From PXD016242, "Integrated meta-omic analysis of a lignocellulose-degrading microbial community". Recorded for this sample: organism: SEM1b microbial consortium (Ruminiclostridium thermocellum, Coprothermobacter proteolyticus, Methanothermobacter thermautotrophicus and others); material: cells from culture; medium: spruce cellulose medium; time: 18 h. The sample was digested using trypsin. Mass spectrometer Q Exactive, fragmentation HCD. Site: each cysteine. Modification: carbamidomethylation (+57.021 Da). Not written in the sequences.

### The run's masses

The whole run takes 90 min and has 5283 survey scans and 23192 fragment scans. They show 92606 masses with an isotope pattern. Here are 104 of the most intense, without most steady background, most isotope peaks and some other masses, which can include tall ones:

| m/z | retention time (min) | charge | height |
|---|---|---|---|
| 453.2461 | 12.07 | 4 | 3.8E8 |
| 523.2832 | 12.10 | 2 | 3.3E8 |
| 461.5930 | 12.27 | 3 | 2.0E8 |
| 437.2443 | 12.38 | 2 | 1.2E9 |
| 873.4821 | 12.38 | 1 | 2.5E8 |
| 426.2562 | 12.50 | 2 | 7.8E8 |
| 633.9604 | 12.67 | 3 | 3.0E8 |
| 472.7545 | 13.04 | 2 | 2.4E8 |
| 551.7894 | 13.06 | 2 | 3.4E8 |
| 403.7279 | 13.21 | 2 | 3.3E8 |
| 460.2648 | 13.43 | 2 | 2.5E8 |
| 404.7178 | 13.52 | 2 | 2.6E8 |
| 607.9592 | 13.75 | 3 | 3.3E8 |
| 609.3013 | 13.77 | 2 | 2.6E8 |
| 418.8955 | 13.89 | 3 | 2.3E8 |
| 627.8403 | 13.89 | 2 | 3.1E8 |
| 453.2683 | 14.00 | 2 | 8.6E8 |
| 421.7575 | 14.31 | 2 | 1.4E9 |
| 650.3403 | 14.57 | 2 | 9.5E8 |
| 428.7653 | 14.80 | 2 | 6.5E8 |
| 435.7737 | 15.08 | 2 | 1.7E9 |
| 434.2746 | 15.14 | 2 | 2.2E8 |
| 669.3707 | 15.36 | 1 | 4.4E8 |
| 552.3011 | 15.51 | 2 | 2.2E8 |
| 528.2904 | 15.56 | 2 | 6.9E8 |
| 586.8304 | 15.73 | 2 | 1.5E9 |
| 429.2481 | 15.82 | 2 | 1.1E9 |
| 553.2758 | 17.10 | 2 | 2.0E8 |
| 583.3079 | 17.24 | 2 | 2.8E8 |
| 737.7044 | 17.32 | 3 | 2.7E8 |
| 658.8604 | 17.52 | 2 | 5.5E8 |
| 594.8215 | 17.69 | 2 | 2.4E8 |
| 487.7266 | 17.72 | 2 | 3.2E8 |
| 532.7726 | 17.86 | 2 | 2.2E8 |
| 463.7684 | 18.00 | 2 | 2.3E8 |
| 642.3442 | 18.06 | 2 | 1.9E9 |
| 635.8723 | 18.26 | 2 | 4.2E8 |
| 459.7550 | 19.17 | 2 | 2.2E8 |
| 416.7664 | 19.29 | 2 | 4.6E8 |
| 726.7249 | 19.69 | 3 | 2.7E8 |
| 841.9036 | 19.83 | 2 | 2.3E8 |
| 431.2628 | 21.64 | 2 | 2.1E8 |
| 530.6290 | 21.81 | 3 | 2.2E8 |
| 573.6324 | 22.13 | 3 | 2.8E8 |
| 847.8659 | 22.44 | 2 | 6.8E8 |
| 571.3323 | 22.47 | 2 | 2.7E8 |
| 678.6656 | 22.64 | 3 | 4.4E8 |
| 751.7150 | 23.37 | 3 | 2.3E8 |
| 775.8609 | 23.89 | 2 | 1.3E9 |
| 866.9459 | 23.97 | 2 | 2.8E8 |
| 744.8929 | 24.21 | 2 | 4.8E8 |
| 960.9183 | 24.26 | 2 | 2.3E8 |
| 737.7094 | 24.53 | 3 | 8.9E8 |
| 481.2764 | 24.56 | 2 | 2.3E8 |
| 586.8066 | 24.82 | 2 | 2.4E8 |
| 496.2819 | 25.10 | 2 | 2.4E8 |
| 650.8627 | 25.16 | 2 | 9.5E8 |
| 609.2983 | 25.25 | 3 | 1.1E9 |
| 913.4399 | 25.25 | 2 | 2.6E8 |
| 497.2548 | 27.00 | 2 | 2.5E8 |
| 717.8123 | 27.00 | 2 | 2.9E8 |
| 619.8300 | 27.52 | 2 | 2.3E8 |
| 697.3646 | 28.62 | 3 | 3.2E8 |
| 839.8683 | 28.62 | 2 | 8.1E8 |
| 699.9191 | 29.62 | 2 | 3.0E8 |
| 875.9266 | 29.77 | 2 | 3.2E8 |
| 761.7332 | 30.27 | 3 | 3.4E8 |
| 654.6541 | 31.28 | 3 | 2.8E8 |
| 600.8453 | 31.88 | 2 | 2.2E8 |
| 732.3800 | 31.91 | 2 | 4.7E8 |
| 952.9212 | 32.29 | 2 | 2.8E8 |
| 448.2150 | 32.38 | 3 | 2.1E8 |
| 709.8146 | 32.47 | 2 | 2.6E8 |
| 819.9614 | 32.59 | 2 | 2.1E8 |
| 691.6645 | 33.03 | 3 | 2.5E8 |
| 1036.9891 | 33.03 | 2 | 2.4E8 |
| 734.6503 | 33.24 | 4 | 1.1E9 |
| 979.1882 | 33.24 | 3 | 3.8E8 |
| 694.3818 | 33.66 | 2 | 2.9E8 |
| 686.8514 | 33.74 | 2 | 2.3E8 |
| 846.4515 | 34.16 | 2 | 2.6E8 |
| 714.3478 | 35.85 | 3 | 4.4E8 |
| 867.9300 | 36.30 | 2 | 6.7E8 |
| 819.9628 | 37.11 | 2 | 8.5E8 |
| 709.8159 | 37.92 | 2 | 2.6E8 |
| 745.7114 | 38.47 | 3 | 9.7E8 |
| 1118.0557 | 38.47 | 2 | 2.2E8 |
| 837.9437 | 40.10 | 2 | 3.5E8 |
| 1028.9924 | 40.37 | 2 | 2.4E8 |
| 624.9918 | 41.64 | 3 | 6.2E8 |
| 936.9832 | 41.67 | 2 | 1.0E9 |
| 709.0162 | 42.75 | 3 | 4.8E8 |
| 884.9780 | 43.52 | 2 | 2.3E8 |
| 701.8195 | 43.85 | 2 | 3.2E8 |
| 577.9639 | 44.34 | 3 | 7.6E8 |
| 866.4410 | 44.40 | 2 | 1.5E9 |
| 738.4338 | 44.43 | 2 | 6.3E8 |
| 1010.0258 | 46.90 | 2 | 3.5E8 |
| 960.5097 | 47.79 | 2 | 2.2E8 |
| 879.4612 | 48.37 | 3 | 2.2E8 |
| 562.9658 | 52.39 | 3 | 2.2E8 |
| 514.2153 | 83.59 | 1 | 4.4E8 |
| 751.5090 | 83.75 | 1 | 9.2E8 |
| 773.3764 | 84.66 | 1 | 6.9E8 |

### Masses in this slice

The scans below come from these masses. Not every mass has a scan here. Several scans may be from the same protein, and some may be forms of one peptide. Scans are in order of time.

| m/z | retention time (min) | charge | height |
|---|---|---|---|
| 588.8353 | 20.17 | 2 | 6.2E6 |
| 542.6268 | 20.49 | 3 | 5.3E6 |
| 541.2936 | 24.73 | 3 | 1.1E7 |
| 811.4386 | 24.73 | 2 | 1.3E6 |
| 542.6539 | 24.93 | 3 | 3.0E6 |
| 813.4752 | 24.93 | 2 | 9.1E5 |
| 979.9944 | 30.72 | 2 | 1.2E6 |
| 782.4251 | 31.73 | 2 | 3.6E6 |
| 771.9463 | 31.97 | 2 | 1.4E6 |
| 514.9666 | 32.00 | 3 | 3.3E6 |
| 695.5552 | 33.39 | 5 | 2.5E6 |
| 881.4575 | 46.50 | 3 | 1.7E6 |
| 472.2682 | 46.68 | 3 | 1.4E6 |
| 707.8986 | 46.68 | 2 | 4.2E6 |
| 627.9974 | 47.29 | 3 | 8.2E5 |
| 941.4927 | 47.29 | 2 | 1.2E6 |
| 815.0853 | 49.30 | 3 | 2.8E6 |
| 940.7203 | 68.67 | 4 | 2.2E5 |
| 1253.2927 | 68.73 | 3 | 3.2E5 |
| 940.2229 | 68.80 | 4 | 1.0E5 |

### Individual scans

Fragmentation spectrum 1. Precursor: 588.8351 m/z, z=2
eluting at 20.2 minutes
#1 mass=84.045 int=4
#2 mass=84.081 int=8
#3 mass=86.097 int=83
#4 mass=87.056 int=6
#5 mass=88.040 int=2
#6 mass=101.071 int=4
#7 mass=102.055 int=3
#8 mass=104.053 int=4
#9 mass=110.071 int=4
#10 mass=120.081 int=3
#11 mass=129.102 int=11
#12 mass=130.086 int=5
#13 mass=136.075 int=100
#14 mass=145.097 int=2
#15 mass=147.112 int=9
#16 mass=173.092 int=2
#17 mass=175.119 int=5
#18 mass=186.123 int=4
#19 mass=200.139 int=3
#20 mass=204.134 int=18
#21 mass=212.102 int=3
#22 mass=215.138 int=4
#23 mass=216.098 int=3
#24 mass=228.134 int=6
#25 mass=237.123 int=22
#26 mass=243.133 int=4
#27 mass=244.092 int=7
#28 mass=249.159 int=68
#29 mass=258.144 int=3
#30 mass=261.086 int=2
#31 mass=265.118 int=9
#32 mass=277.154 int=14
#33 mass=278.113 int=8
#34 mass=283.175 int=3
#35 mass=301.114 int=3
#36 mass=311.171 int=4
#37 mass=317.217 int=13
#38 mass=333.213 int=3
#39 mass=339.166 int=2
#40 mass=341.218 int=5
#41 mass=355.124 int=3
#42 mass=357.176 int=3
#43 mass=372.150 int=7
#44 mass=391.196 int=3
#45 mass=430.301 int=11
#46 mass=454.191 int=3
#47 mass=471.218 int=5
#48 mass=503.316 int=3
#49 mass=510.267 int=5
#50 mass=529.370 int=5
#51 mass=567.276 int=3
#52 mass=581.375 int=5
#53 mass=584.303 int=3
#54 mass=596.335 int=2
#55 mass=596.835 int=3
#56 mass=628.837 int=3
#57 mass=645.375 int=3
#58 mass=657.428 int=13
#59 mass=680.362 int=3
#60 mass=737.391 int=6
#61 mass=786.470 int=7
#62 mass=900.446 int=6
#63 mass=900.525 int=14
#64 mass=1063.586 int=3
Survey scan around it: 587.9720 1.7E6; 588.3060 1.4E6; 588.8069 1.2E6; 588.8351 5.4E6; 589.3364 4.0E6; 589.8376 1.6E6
Leading candidate: LYNEGAVLLGK (confident)
Peak assignments: imm. E-H2O (84.045) | imm. K-NH3 (84.081) | imm. L/I (86.097) | imm. N (87.056) | imm. E (102.055) | y1-H2O (129.102) | y1-NH3 (130.086) | imm. Y (136.075) | y1 (147.112) | y2-H2O (186.123) | y2 (204.134) | internal-NE-CO (216.098) | internal-GAV (228.134) | internal-NE (244.092) | a2 (249.159) | b2 (277.154) | internal-YN (278.113) | internal-NEG (301.114) | y3 (317.217) | internal-GAVL (341.218) | internal-EGAV (357.176) | internal-NEGA (372.150) | b3 (391.196) | y4 (430.301) | y5 (529.370) | y7 (657.428) | y8 (786.470) | y10 (1063.586)

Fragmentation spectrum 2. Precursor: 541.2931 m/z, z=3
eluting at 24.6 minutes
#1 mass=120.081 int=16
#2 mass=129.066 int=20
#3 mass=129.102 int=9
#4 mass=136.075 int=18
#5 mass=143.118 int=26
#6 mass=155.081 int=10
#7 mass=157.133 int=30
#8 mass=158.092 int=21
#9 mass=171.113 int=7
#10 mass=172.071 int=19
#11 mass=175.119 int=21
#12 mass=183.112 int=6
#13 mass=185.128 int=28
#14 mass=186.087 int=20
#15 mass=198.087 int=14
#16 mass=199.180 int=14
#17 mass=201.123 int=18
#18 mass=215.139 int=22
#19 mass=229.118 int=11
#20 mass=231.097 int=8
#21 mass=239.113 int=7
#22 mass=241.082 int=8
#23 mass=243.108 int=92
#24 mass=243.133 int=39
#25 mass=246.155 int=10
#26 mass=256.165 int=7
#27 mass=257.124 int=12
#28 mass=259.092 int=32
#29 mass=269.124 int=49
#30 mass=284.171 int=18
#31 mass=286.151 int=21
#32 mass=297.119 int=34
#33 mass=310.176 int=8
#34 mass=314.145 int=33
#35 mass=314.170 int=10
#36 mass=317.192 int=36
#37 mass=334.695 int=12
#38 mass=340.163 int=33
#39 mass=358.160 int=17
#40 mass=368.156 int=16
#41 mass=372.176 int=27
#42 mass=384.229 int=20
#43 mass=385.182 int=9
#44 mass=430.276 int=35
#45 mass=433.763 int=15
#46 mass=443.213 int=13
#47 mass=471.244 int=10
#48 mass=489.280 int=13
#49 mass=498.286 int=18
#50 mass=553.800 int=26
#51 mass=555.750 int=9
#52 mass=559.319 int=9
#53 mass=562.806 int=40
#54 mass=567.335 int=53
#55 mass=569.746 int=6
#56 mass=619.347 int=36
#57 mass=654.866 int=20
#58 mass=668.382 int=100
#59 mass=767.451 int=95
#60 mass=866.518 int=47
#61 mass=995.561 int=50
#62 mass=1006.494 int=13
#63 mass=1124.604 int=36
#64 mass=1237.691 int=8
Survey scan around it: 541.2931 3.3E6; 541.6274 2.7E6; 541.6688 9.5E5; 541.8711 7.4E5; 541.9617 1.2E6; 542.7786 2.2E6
Leading candidate: AGNAALEEVVTHIAAR (confident)
Peak assignments: b2 (129.066) | internal-AL-CO (157.133) | y1-NH3 (158.092) | internal-GN (172.071) | y1 (175.119) | internal-VT-H2O (183.112) | internal-AL (185.128) | internal-NA (186.087) | internal-VT (201.123) | internal-LE-CO (215.139) | internal-EV (229.118) | internal-EE-CO (231.097) | internal-TH (239.113) | internal-EE-H2O (241.082) | b3 (243.108) | internal-LE (243.133) | y2 (246.155) | internal-AAL (256.165) | internal-NAA (257.124) | internal-EE (259.092) | y5++ (284.171) | a4 (286.151) | b4-NH3 (297.119) | b4 (314.145) | internal-ALE (314.170) | y3 (317.192) | y6++ (334.695) | internal-EEV (358.160) | b5-NH3 (368.156) | internal-LEE (372.176) | y7++ (384.229) | b5 (385.182) | y4 (430.276) | y8++ (433.763) | internal-ALEE (443.213) | internal-LEEV (471.244) | y9-H2O++ (489.280) | y9++ (498.286) | y10-H2O++ (553.800) | y10++ (562.806) | y5 (567.335) | y11++ (619.347) | y12++ (654.866) | y6 (668.382) | y7 (767.451) | y8 (866.518) | y9 (995.561) | y10 (1124.604) | y11 (1237.691)

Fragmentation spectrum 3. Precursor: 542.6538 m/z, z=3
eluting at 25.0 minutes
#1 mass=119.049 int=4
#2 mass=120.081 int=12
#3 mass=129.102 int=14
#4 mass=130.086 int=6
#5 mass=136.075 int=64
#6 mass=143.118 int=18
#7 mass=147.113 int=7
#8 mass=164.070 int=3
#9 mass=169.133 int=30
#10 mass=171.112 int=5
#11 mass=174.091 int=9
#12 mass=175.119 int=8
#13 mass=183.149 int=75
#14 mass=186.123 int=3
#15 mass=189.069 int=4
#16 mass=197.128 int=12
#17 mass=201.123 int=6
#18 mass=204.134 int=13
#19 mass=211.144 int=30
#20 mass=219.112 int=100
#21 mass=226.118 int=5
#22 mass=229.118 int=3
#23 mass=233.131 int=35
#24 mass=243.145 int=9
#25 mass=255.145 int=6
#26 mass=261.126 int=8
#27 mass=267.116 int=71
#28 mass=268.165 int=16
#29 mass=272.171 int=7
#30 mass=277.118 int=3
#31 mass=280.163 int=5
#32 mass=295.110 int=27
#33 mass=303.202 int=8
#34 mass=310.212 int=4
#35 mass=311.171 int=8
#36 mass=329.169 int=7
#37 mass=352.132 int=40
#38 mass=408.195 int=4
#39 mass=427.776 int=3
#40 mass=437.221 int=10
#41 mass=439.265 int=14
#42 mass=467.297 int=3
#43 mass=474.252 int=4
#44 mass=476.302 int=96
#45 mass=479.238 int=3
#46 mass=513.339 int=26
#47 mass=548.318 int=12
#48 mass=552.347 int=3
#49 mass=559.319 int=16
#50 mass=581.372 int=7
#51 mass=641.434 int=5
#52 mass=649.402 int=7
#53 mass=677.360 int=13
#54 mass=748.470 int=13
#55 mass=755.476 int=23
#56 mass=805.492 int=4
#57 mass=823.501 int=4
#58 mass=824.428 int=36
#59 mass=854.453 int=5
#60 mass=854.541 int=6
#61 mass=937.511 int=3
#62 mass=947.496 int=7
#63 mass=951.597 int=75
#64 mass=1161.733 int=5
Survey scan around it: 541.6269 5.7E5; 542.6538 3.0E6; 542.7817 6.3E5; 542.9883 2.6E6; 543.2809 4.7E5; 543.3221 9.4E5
Leading candidate: YMGIPIPVNKPIVGK (confident)
Peak assignments: y1-H2O (129.102) | y1-NH3 (130.086) | imm. Y (136.075) | internal-GI-CO (143.118) | y1 (147.113) | internal-PV-CO (169.133) | internal-GI (171.112) | internal-IP-CO (183.149) | y2-H2O (186.123) | internal-MG (189.069) | internal-PV (197.128) | y2 (204.134) | internal-IP (211.144) | internal-NK (243.145) | a2 (267.116) | internal-GIP (268.165) | b2 (295.110) | y3 (303.202) | internal-IPV (310.212) | internal-PVN (311.171) | b3 (352.132) | y8++ (427.776) | internal-PVNK (439.265) | y9++ (476.302) | y5 (513.339) | y11++ (581.372) | y6 (641.434) | internal-PIPVNK (649.402) | y7 (755.476) | y8 (854.541) | y9 (951.597) | y11 (1161.733)
Probably co-isolated: M[Oxidation]IFEYLPR, charge 2, m/z 542.78; its peaks: y1 (175.119) | b2 (261.126) | y2 (272.171) | b3 (408.195) | y4 (548.318) | y5 (677.360) | y6 (824.428) | y7 (937.511)

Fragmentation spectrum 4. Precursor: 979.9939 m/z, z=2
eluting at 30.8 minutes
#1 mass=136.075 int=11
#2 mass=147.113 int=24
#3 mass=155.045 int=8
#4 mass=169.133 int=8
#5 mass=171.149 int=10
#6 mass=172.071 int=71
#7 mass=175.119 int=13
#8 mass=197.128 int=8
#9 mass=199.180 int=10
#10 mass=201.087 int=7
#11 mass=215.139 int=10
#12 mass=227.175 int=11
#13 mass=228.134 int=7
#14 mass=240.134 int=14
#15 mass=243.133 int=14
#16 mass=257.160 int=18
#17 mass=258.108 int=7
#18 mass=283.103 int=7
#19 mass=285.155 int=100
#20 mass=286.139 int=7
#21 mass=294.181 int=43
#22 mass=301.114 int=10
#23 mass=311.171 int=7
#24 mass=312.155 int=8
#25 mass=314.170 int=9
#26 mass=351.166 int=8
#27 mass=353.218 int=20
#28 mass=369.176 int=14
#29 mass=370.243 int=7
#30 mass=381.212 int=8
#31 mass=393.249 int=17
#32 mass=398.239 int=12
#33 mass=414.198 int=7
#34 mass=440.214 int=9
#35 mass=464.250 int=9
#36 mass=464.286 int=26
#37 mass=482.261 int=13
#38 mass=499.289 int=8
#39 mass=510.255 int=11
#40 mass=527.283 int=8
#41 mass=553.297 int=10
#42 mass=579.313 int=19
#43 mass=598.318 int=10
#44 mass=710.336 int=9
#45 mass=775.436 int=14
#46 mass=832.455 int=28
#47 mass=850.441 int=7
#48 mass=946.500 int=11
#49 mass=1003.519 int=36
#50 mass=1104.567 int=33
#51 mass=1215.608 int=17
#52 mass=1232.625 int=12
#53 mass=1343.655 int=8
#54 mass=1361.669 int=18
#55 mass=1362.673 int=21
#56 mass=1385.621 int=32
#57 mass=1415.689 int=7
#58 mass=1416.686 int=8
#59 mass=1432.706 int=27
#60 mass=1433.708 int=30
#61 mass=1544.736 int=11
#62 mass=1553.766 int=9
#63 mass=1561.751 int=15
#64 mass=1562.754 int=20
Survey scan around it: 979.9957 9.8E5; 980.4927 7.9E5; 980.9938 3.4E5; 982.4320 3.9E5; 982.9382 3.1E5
Leading candidate: GNLLEAEQTGNGPVDAVFK (confident)
Peak assignments: y1 (147.113) | b2-NH3 (155.045) | internal-PV-CO (169.133) | b2 (172.071) | internal-PV (197.128) | internal-LL-CO (199.180) | internal-EA (201.087) | internal-LE-CO (215.139) | internal-LL (227.175) | internal-NL (228.134) | internal-LE (243.133) | a3 (257.160) | internal-EQ (258.108) | b3 (285.155) | internal-VDA (286.139) | y2 (294.181) | internal-PVD (312.155) | internal-LEA (314.170) | internal-GPVD (369.176) | a4 (370.243) | b4-NH3 (381.212) | y3 (393.249) | b4 (398.239) | y4 (464.286) | internal-PVDAV (482.261) | a5 (499.289) | b5-NH3 (510.255) | b5 (527.283) | y5 (579.313) | b6 (598.318) | b7-NH3 (710.336) | y7 (775.436) | y8 (832.455) | y9 (946.500) | y10 (1003.519) | y11 (1104.567) | y12-NH3 (1215.608) | y12 (1232.625) | y13-H2O (1343.655) | y13 (1361.669) | b14-H2O (1362.673) | y14-NH3 (1415.689) | y14-NH3 isotope (1416.686) | y14 (1432.706) | y14 isotope (1433.708) | y15 (1561.751) | y15 isotope (1562.754)

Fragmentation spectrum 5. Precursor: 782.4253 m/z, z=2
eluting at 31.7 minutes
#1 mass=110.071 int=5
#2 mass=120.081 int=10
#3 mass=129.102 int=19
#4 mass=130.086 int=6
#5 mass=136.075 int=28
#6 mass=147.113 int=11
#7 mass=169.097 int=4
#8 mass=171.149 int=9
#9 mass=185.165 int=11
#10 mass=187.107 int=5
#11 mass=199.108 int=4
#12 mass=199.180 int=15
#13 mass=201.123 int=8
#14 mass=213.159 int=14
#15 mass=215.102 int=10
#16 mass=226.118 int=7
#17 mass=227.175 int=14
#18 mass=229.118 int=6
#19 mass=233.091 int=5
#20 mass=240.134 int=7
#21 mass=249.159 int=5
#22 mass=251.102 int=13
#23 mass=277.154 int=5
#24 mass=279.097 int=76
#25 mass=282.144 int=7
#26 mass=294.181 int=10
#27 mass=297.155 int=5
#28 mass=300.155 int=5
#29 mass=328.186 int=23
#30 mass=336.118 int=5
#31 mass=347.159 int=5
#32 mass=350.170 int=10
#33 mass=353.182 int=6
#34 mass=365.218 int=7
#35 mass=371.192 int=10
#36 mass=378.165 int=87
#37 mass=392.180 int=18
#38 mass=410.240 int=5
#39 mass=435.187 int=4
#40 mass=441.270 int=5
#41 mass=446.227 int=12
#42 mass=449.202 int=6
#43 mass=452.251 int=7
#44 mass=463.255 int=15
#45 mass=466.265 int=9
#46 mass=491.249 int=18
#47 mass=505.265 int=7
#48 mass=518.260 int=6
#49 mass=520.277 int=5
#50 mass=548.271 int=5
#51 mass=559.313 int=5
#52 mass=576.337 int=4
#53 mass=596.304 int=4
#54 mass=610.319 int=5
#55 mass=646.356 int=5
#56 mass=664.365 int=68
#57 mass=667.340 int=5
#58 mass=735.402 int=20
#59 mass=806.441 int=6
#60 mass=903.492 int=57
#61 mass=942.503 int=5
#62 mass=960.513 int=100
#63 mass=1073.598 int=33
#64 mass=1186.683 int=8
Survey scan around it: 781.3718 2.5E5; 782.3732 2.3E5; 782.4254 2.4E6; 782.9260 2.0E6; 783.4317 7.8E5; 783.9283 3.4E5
Leading candidate: YDVLLGPAAPTTAFK (confident)
Peak assignments: imm. F (120.081) | y1-H2O (129.102) | y1-NH3 (130.086) | imm. Y (136.075) | y1 (147.113) | internal-PA (169.097) | internal-VL-CO (185.165) | internal-DV-CO (187.107) | internal-PT (199.108) | internal-LL-CO (199.180) | internal-VL (213.159) | internal-DV (215.102) | internal-GPA (226.118) | internal-LL (227.175) | internal-PAA (240.134) | a2 (251.102) | y2-NH3 (277.154) | b2 (279.097) | internal-PTT-H2O (282.144) | y2 (294.181) | internal-GPAA (297.155) | internal-PTT (300.155) | internal-DVL (328.186) | a3 (350.170) | y3 (365.218) | internal-APTT (371.192) | b3 (378.165) | internal-DVLL (441.270) | y9++ (452.251) | a4 (463.255) | y4 (466.265) | b4 (491.249) | internal-PTTAF (518.260) | y6-H2O (646.356) | y6 (664.365) | y7 (735.402) | y8 (806.441) | y9 (903.492) | y10-H2O (942.503) | y10 (960.513) | y11 (1073.598) | y12 (1186.683)

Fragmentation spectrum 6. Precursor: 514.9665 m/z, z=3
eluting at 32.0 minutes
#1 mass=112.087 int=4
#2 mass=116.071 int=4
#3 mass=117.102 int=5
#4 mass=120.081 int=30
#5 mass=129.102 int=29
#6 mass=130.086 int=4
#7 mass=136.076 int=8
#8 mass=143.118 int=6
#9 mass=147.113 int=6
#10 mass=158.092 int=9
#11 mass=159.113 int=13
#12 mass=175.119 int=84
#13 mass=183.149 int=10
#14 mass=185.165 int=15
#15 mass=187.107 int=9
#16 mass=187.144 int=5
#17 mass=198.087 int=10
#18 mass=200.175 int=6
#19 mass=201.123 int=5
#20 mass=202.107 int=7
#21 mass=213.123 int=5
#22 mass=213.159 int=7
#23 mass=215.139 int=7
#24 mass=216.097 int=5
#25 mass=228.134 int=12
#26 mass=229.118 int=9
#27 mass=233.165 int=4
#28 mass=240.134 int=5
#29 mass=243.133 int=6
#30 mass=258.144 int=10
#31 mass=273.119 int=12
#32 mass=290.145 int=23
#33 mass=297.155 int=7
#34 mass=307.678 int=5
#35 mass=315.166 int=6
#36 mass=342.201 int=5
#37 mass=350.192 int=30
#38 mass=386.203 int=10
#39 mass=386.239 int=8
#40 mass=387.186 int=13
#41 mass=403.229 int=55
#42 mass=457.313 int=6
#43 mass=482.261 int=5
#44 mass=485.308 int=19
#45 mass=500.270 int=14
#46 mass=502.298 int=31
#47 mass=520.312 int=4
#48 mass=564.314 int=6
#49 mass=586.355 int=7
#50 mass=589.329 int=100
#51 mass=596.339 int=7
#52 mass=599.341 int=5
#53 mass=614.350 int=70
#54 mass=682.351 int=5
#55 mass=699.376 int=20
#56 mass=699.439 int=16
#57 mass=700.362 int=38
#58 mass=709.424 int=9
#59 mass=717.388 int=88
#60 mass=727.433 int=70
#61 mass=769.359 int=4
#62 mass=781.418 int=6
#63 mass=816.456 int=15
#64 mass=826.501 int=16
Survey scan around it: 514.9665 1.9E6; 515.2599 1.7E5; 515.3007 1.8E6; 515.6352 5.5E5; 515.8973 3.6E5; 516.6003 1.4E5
Leading candidate: KVSAVELVQSVLDR (confident)
Peak assignments: imm. R-NH3 (112.087) | y1-NH3 (158.092) | internal-VS-CO (159.113) | y1 (175.119) | internal-LV-CO (185.165) | internal-VS (187.107) | internal-QS-H2O (198.087) | a2 (200.175) | internal-VE-CO (201.123) | internal-LV (213.159) | internal-EL-CO (215.139) | internal-QS (216.097) | internal-VQ (228.134) | internal-VE (229.118) | internal-VSA-H2O (240.134) | internal-EL (243.133) | internal-VSA (258.144) | y2-NH3 (273.119) | y2 (290.145) | internal-VQS-H2O (297.155) | b6++ (307.678) | internal-VQS (315.166) | internal-VEL (342.201) | y6-H2O++ (350.192) | y3-NH3 (386.203) | b4 (386.239) | internal-SAVE (387.186) | y3 (403.229) | a5 (457.313) | b5 (485.308) | y4 (502.298) | a6 (586.355) | y5 (589.329) | b6-H2O (596.339) | b6 (614.350) | y6-H2O (699.376) | a7 (699.439) | y6-NH3 (700.362) | b7-H2O (709.424) | y6 (717.388) | b7 (727.433) | y7 (816.456) | b8 (826.501)

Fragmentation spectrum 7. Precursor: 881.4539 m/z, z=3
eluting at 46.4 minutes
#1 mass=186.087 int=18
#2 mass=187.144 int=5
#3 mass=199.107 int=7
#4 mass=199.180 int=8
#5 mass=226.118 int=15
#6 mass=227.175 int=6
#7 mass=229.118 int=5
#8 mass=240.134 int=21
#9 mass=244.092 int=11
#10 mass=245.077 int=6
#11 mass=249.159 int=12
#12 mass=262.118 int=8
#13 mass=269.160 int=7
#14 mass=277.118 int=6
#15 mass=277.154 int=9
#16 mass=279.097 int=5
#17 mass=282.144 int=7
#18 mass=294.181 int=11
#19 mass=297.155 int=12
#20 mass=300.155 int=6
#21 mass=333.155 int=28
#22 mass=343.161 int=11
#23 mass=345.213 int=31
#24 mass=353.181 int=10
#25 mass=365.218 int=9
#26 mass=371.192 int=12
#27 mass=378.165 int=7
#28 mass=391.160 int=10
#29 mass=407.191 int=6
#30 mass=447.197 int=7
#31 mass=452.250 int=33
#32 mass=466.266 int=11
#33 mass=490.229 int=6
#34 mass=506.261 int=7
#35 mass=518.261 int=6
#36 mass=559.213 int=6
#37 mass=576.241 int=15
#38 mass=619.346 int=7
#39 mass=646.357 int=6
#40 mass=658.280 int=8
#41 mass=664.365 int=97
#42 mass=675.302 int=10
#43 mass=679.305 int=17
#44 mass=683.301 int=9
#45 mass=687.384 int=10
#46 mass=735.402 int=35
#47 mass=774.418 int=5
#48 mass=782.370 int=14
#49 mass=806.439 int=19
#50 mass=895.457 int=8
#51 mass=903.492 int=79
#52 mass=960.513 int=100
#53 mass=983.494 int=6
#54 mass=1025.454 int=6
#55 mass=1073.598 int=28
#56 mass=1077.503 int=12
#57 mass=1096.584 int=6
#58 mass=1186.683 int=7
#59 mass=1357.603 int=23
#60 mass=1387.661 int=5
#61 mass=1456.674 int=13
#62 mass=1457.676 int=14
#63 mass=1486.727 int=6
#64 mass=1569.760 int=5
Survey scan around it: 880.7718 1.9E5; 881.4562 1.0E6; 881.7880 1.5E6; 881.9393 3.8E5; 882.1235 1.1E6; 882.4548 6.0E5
Compared with scan 5, this peptide measures about 1078.50 Da heavier. Recurring here: that scan's y6, y7, y8, y9, y9++, y10, y11 and y12. Moved by the same mass: that scan's b2 to 1357.603 (b11 here), b3 to 1456.674 (b12 here), b4 to 1569.760 (b13 here).
Leading candidate: NAFNEVFEKYDVLLGPAAPTTAFK (confident)
Peak assignments: b2 (186.087) | internal-PT (199.107) | internal-LL-CO (199.180) | internal-GPA (226.118) | internal-LL (227.175) | internal-EV (229.118) | internal-PAA (240.134) | internal-NE (244.092) | internal-FN (262.118) | internal-FE (277.118) | y2-NH3 (277.154) | internal-YD (279.097) | internal-PTT-H2O (282.144) | y2 (294.181) | internal-GPAA (297.155) | internal-PTT (300.155) | b3 (333.155) | internal-NEV (343.161) | y3 (365.218) | internal-APTT (371.192) | internal-YDV (378.165) | internal-FNE (391.160) | internal-KYD (407.191) | b4 (447.197) | y9++ (452.250) | y4 (466.266) | internal-FNEV (490.229) | internal-KYDV (506.261) | internal-PTTAF (518.261) | b5-NH3 (559.213) | b5 (576.241) | y6-H2O (646.357) | b6-NH3 (658.280) | y6 (664.365) | b11++ (679.305) | y7 (735.402) | y8 (806.439) | y9 (903.492) | y10 (960.513) | y11 (1073.598) | y12 (1186.683) | b11 (1357.603) | b12 (1456.674) | b12 isotope (1457.676) | b13 (1569.760)

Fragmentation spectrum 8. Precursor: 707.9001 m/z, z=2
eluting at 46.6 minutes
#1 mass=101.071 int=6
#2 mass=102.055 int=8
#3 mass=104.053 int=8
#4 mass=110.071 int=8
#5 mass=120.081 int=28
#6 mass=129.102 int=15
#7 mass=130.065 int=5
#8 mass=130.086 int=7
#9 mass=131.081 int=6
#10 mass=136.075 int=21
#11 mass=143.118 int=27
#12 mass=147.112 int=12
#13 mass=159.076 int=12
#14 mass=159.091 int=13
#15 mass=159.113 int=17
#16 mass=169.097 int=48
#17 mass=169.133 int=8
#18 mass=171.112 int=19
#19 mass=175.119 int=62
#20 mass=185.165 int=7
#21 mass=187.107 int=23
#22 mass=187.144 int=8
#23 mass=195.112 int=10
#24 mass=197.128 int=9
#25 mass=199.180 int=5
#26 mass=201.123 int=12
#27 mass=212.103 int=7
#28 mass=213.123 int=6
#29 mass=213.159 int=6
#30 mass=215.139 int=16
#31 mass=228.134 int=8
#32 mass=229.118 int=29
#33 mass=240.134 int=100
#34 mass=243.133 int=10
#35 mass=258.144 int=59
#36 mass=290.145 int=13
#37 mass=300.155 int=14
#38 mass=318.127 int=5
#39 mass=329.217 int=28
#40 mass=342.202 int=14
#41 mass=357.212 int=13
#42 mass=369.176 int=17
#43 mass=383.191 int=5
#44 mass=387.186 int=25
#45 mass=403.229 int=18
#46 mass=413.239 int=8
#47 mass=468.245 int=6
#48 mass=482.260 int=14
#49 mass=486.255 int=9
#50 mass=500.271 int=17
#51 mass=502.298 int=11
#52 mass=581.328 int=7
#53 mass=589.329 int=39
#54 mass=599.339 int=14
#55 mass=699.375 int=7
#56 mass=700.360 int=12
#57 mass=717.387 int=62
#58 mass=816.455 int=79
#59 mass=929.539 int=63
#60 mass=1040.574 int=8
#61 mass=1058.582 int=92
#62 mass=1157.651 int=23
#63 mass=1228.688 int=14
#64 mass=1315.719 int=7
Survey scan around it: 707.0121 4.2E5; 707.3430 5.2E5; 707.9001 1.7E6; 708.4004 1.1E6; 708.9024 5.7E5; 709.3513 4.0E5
Compared with scan 6, this peptide measures about 128.09 Da lighter. Recurring here: that scan's y1, y2, y3, y4, y5, y6 and y7. Shifted by that mass: that scan's b4 to 258.144 (b3 here), b5 to 357.212 (b4 here), b6 to 486.255 (b5 here), b7 to 599.339 (b6 here).
Leading candidate: VSAVELVQSVLDR (confident)
Peak assignments: imm. Q (101.071) | imm. E (102.055) | internal-SA-CO (131.081) | internal-AV-CO (143.118) | internal-SA (159.076) | a2 (159.113) | b2-H2O (169.097) | internal-AV (171.112) | y1 (175.119) | internal-LV-CO (185.165) | b2 (187.107) | internal-VE-CO (201.123) | internal-LV (213.159) | internal-EL-CO (215.139) | internal-VQ (228.134) | internal-VE (229.118) | b3-H2O (240.134) | internal-EL (243.133) | b3 (258.144) | y2 (290.145) | internal-AVE (300.155) | a4 (329.217) | internal-VEL (342.202) | b4 (357.212) | internal-SAVE (387.186) | y3 (403.229) | internal-AVEL (413.239) | b5-H2O (468.245) | b5 (486.255) | y4 (502.298) | b6-H2O (581.328) | y5 (589.329) | b6 (599.339) | y6-NH3 (700.360) | y6 (717.387) | y7 (816.455) | y8 (929.539) | y9-H2O (1040.574) | y9 (1058.582) | y10 (1157.651) | y11 (1228.688) | y12 (1315.719)

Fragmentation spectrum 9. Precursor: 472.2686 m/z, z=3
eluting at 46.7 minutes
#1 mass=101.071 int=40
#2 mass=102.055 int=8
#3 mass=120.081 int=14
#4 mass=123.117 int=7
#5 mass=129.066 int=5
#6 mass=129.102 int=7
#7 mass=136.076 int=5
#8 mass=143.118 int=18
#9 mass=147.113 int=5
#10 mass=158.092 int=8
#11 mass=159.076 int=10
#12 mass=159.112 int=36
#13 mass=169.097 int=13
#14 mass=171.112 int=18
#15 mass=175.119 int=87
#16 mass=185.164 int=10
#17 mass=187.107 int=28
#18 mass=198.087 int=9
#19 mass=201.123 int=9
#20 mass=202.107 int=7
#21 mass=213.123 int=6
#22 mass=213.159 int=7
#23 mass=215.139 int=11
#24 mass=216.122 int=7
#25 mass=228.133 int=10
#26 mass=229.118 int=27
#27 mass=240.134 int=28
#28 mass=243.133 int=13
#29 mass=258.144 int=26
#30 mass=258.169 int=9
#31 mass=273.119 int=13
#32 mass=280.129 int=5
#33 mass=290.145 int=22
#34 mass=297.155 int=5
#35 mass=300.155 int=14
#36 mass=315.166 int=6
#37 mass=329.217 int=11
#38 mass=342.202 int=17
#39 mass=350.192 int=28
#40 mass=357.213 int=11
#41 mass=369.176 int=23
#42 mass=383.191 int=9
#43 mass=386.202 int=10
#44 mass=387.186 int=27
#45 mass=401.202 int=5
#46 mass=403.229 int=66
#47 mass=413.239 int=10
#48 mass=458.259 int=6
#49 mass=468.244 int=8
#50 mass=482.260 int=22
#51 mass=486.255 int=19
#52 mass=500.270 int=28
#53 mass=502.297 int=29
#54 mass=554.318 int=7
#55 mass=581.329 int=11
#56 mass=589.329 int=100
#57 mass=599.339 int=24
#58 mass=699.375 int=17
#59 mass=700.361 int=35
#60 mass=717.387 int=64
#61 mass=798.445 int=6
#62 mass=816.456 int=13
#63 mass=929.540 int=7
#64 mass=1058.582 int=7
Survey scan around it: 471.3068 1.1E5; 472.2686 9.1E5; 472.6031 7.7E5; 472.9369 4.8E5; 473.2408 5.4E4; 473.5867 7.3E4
Same neutral mass as scan 8, in a different charge state and at about the same time. Recurring here: scan 8's y2, y3, y4, y5, y6, y7, y8 and y9.
Leading candidate: VSAVELVQSVLDR (confident)
Peak assignments: imm. Q (101.071) | imm. E (102.055) | internal-AV-CO (143.118) | y1-NH3 (158.092) | internal-SA (159.076) | a2 (159.112) | b2-H2O (169.097) | internal-AV (171.112) | y1 (175.119) | internal-LV-CO (185.164) | b2 (187.107) | internal-VE-CO (201.123) | internal-LV (213.159) | internal-EL-CO (215.139) | internal-VQ (228.133) | internal-VE (229.118) | b3-H2O (240.134) | internal-EL (243.133) | b3 (258.144) | y2-NH3 (273.119) | y2 (290.145) | internal-VQS-H2O (297.155) | internal-AVE (300.155) | internal-VQS (315.166) | a4 (329.217) | internal-VEL (342.202) | y6-H2O++ (350.192) | b4 (357.213) | y3-NH3 (386.202) | internal-SAVE (387.186) | y3 (403.229) | internal-AVEL (413.239) | a5 (458.259) | b5-H2O (468.244) | b5 (486.255) | y4 (502.297) | b6-H2O (581.329) | y5 (589.329) | b6 (599.339) | y6-H2O (699.375) | y6-NH3 (700.361) | y6 (717.387) | y7-H2O (798.445) | y7 (816.456) | y8 (929.540) | y9 (1058.582)

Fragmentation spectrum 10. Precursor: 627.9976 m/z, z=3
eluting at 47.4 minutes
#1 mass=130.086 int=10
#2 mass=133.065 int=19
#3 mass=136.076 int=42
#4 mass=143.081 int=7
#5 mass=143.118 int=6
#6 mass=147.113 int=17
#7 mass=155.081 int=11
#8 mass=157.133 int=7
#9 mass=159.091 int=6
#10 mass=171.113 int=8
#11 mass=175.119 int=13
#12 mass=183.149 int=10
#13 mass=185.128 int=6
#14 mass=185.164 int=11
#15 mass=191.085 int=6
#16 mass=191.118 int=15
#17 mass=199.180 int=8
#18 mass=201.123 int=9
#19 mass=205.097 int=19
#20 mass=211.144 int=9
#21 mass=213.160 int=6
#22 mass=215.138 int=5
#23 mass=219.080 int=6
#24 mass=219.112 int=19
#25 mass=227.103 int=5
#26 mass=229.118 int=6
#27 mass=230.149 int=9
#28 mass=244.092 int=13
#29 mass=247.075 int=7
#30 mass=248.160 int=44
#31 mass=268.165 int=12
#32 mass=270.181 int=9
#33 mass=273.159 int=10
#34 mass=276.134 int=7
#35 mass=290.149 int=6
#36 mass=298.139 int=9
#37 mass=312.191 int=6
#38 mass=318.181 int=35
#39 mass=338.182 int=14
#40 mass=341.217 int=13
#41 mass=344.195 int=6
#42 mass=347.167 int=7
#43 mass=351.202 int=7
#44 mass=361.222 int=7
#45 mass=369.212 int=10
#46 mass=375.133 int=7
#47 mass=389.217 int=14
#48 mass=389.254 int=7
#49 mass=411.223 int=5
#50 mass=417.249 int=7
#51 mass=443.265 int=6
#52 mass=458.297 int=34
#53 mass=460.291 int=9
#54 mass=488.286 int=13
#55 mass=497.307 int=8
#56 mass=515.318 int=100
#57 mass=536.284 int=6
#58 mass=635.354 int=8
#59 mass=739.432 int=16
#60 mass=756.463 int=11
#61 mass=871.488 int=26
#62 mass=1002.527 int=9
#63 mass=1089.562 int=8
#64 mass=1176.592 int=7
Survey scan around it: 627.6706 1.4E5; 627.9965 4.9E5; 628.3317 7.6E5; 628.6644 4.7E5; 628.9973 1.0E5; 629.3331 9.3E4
Leading candidate: FGLVAFASSMDQIGPLTK (confident)
Peak assignments: y1-NH3 (130.086) | internal-GL-CO (143.118) | y1 (147.113) | internal-GP (155.081) | internal-GL (171.113) | internal-PL-CO (183.149) | internal-LV-CO (185.164) | internal-SM-CO (191.085) | internal-AF-CO (191.118) | b2 (205.097) | internal-PL (211.144) | internal-LV (213.160) | internal-LT (215.138) | internal-SM (219.080) | internal-AF (219.112) | y2-H2O (230.149) | internal-DQ (244.092) | internal-MD (247.075) | y2 (248.160) | internal-IGP (268.165) | internal-GLV (270.181) | internal-AFA (290.149) | internal-PLT (312.191) | b3 (318.181) | internal-GLVA (341.217) | internal-GPLT (369.212) | internal-MDQ (375.133) | internal-VAFA (389.217) | a4 (389.254) | b4 (417.249) | y4 (458.297) | a5 (460.291) | b5 (488.286) | y5-H2O (497.307) | y5 (515.318) | b6 (635.354) | y7-NH3 (739.432) | y7 (756.463) | y8 (871.488) | y9 (1002.527) | y10 (1089.562) | y11 (1176.592)

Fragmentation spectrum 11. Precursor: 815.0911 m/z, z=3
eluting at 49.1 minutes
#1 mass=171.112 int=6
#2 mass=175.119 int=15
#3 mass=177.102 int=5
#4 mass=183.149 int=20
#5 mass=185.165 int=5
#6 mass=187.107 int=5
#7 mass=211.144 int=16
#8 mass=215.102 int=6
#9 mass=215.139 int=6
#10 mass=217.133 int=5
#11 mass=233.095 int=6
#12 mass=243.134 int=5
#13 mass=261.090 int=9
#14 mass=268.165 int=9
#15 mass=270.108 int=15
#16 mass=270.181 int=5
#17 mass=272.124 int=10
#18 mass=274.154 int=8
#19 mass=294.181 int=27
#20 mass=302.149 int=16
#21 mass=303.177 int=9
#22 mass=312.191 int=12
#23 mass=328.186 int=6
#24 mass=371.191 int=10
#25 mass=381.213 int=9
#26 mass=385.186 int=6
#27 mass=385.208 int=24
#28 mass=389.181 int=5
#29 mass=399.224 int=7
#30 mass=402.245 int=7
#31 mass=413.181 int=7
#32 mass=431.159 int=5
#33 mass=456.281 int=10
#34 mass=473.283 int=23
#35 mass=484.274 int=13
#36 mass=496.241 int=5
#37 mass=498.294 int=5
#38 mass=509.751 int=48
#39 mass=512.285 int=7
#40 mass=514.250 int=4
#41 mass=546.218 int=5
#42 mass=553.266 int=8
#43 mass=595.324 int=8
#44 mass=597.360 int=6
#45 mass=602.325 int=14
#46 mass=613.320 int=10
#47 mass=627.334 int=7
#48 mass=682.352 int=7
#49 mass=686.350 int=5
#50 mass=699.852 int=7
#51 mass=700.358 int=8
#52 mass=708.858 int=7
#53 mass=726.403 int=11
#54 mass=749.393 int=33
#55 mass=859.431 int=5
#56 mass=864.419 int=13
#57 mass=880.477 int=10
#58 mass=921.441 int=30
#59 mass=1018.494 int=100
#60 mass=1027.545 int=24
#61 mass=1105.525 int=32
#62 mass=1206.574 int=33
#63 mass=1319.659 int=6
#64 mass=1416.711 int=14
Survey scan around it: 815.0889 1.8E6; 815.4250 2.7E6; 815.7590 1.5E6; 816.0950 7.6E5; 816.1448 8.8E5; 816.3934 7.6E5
Leading candidate: LGVDVIEPGFPLTSPGDFEAVQR (confident)
Peak assignments: b2 (171.112) | y1 (175.119) | internal-PL-CO (183.149) | internal-VD-CO (187.107) | internal-PL (211.144) | internal-VD (215.102) | internal-LT (215.139) | internal-IE (243.134) | internal-PGD (270.108) | b3 (270.181) | internal-GVD (272.124) | internal-PLT-H2O (294.181) | internal-PGF (302.149) | y2 (303.177) | internal-PLT (312.191) | internal-DVI (328.186) | internal-GVDV (371.191) | b4 (385.208) | internal-PLTS (399.224) | y3 (402.245) | a5 (456.281) | y4 (473.283) | b5 (484.274) | y9++ (509.751) | internal-PGFPL (512.285) | internal-PGDFE (546.218) | y10++ (553.266) | b6 (597.360) | y5 (602.325) | y13-H2O++ (699.852) | y13-H2O++ isotope (700.358) | y13++ (708.858) | b7 (726.403) | y6 (749.393) | y16++ (859.431) | y7 (864.419) | b9 (880.477) | y8 (921.441) | y9 (1018.494) | b10 (1027.545) | y10 (1105.525) | y11 (1206.574) | y12 (1319.659) | y13 (1416.711)

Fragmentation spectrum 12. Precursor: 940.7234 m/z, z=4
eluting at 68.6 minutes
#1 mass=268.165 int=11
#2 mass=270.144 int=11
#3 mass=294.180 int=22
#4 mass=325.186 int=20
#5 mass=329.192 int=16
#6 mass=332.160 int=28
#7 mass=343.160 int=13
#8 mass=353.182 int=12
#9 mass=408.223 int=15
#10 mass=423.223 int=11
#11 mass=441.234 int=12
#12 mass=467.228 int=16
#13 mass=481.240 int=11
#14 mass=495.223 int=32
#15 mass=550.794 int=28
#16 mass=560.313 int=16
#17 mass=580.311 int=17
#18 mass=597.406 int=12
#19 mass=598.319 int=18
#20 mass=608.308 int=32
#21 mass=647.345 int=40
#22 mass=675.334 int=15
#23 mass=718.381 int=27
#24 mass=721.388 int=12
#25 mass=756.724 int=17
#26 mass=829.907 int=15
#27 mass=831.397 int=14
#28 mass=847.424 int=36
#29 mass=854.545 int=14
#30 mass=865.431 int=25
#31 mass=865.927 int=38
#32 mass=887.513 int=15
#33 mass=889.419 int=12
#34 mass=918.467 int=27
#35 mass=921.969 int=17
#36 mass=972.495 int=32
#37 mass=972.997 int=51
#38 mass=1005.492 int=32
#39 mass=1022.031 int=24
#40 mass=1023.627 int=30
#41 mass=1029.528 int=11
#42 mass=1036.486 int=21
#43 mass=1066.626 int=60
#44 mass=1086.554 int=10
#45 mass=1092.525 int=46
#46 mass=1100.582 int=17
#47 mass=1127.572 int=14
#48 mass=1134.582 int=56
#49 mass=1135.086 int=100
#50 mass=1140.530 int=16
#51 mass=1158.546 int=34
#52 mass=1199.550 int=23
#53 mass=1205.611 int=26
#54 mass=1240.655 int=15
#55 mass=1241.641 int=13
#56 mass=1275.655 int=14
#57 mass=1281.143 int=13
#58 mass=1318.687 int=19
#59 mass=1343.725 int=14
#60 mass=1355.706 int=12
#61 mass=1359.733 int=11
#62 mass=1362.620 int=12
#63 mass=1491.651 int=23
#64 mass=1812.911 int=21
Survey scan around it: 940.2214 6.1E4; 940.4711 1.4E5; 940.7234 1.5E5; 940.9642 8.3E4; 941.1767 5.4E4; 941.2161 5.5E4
Leading candidate: ELGAQVAECSLPLTEYAIPAYYIISSAEASSNLAR as its M+2 isotope (fairly confident)
Peak assignments: internal-PAY (332.160) | b4-H2O (353.182) | internal-PLTE (441.234) | b5-H2O (481.240) | internal-PAYY (495.223) | y5 (560.313) | b6-H2O (580.311) | b6 (598.319) | internal-PAYYI (608.308) | y6 (647.345) | internal-PLTEYA (675.334) | y7 (718.381) | internal-PAYYII (721.388) | y8 (847.424) | y32++++ (865.431) | y9 (918.467) | y10 (1005.492) | y11 (1092.525) | b11-H2O (1140.530) | b11 (1158.546) | y12 (1205.611) | y13 (1318.687) | y17 (1812.911)

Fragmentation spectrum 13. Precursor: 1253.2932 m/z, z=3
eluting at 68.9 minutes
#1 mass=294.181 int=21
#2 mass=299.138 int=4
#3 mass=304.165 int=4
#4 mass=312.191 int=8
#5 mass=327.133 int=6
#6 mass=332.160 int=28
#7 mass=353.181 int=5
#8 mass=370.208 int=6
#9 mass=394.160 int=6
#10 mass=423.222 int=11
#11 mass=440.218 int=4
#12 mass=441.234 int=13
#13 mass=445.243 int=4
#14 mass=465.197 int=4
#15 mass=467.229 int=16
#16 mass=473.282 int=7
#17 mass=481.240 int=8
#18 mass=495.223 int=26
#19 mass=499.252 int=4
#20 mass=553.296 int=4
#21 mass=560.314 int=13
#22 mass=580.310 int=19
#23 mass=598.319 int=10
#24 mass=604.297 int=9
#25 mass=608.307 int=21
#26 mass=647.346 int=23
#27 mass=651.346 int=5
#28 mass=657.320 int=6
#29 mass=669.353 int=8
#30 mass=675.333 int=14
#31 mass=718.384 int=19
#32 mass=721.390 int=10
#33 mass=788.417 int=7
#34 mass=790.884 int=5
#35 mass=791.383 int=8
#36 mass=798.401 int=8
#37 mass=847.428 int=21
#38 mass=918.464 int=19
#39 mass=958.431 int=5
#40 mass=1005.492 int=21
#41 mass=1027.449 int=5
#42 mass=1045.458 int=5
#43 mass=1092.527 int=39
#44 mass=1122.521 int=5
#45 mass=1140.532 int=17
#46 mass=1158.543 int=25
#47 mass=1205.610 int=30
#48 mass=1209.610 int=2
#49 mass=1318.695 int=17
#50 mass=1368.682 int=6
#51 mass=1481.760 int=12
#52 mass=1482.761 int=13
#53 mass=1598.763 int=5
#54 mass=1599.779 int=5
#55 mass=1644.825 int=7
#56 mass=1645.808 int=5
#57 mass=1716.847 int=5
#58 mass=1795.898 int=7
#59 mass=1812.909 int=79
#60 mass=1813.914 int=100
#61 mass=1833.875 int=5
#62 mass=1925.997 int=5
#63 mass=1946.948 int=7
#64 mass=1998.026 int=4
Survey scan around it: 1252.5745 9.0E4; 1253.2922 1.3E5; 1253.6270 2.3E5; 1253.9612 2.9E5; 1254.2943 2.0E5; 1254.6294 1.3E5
Leading candidate: ELGAQVAECSLPLTEYAIPAYYIISSAEASSNLAR (confident)
Peak assignments: internal-PLT-H2O (294.181) | internal-YY-CO (299.138) | internal-PLT (312.191) | internal-YY (327.133) | internal-PAY (332.160) | b4-H2O (353.181) | internal-LGAQ (370.208) | internal-TEY (394.160) | internal-YYI (440.218) | internal-PLTE (441.234) | internal-YAIP (445.243) | internal-TEYA (465.197) | y4 (473.282) | b5-H2O (481.240) | internal-PAYY (495.223) | b5 (499.252) | y5 (560.314) | b6-H2O (580.310) | b6 (598.319) | internal-PLTEY (604.297) | internal-PAYYI (608.307) | y6 (647.346) | b7-H2O (651.346) | b7 (669.353) | internal-PLTEYA (675.333) | y7 (718.384) | internal-PAYYII (721.390) | b8 (798.401) | y8 (847.428) | y9 (918.464) | b9 (958.431) | y10 (1005.492) | b10-H2O (1027.449) | b10 (1045.458) | y11 (1092.527) | b11-H2O (1140.532) | b11 (1158.543) | y12 (1205.610) | y13 (1318.695) | b13 (1368.682) | y14 (1481.760) | y14 isotope (1482.761) | b15 (1598.763) | b15 isotope (1599.779) | y15 (1644.825) | y17-NH3 (1795.898) | y17 (1812.909) | y17 isotope (1813.914) | y18 (1925.997)

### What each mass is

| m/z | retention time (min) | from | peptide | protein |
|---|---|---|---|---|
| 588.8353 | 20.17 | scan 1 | LYNEGAVLLGK | gatA |
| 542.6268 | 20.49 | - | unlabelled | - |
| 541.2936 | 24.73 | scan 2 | AGNAALEEVVTHIAAR | leuA |
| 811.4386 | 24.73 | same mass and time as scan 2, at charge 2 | AGNAALEEVVTHIAAR | leuA |
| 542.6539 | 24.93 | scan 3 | YMGIPIPVNKPIVGK | leuA |
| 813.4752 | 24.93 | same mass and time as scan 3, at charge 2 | YMGIPIPVNKPIVGK | leuA |
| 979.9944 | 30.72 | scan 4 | GNLLEAEQTGNGPVDAVFK | leuA |
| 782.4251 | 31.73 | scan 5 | YDVLLGPAAPTTAFK | gatA |
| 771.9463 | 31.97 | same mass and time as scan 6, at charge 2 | KVSAVELVQSVLDR | gatA |
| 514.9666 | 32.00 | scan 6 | KVSAVELVQSVLDR | gatA |
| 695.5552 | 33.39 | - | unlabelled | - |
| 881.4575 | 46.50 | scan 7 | NAFNEVFEKYDVLLGPAAPTTAFK | gatA |
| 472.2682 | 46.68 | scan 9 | VSAVELVQSVLDR | gatA |
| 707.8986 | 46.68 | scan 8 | VSAVELVQSVLDR | gatA |
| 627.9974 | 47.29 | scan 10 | FGLVAFASSMDQIGPLTK | gatA |
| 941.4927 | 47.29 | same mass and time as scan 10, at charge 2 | FGLVAFASSMDQIGPLTK | gatA |
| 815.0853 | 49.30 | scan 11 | LGVDVIEPGFPLTSPGDFEAVQR | leuA |
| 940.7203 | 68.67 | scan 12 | ELGAQVAECSLPLTEYAIPAYYIISSAEASSNLAR as its M+2 isotope | gatA |
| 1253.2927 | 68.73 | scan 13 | ELGAQVAECSLPLTEYAIPAYYIISSAEASSNLAR | gatA |
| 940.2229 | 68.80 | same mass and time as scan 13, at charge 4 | ELGAQVAECSLPLTEYAIPAYYIISSAEASSNLAR | gatA |

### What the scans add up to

- Scans 1, 5, 6, 7, 8, 9, 10, 12 and 13: 7 peptides of Glutamyl-tRNA(Gln) amidotransferase subunit A (gatA, A3DE85, Acetivibrio thermocellus). These scans cover residues 19-32, 111-121, 201-218, 289-323 and 387-410 of its 486 residues.
- Scans 2, 3, 4 and 11: 4 peptides of 2-isopropylmalate synthase (leuA, A3DF94, Acetivibrio thermocellus). These scans cover residues 37-59, 235-250, 275-289 and 416-434 of its 511 residues.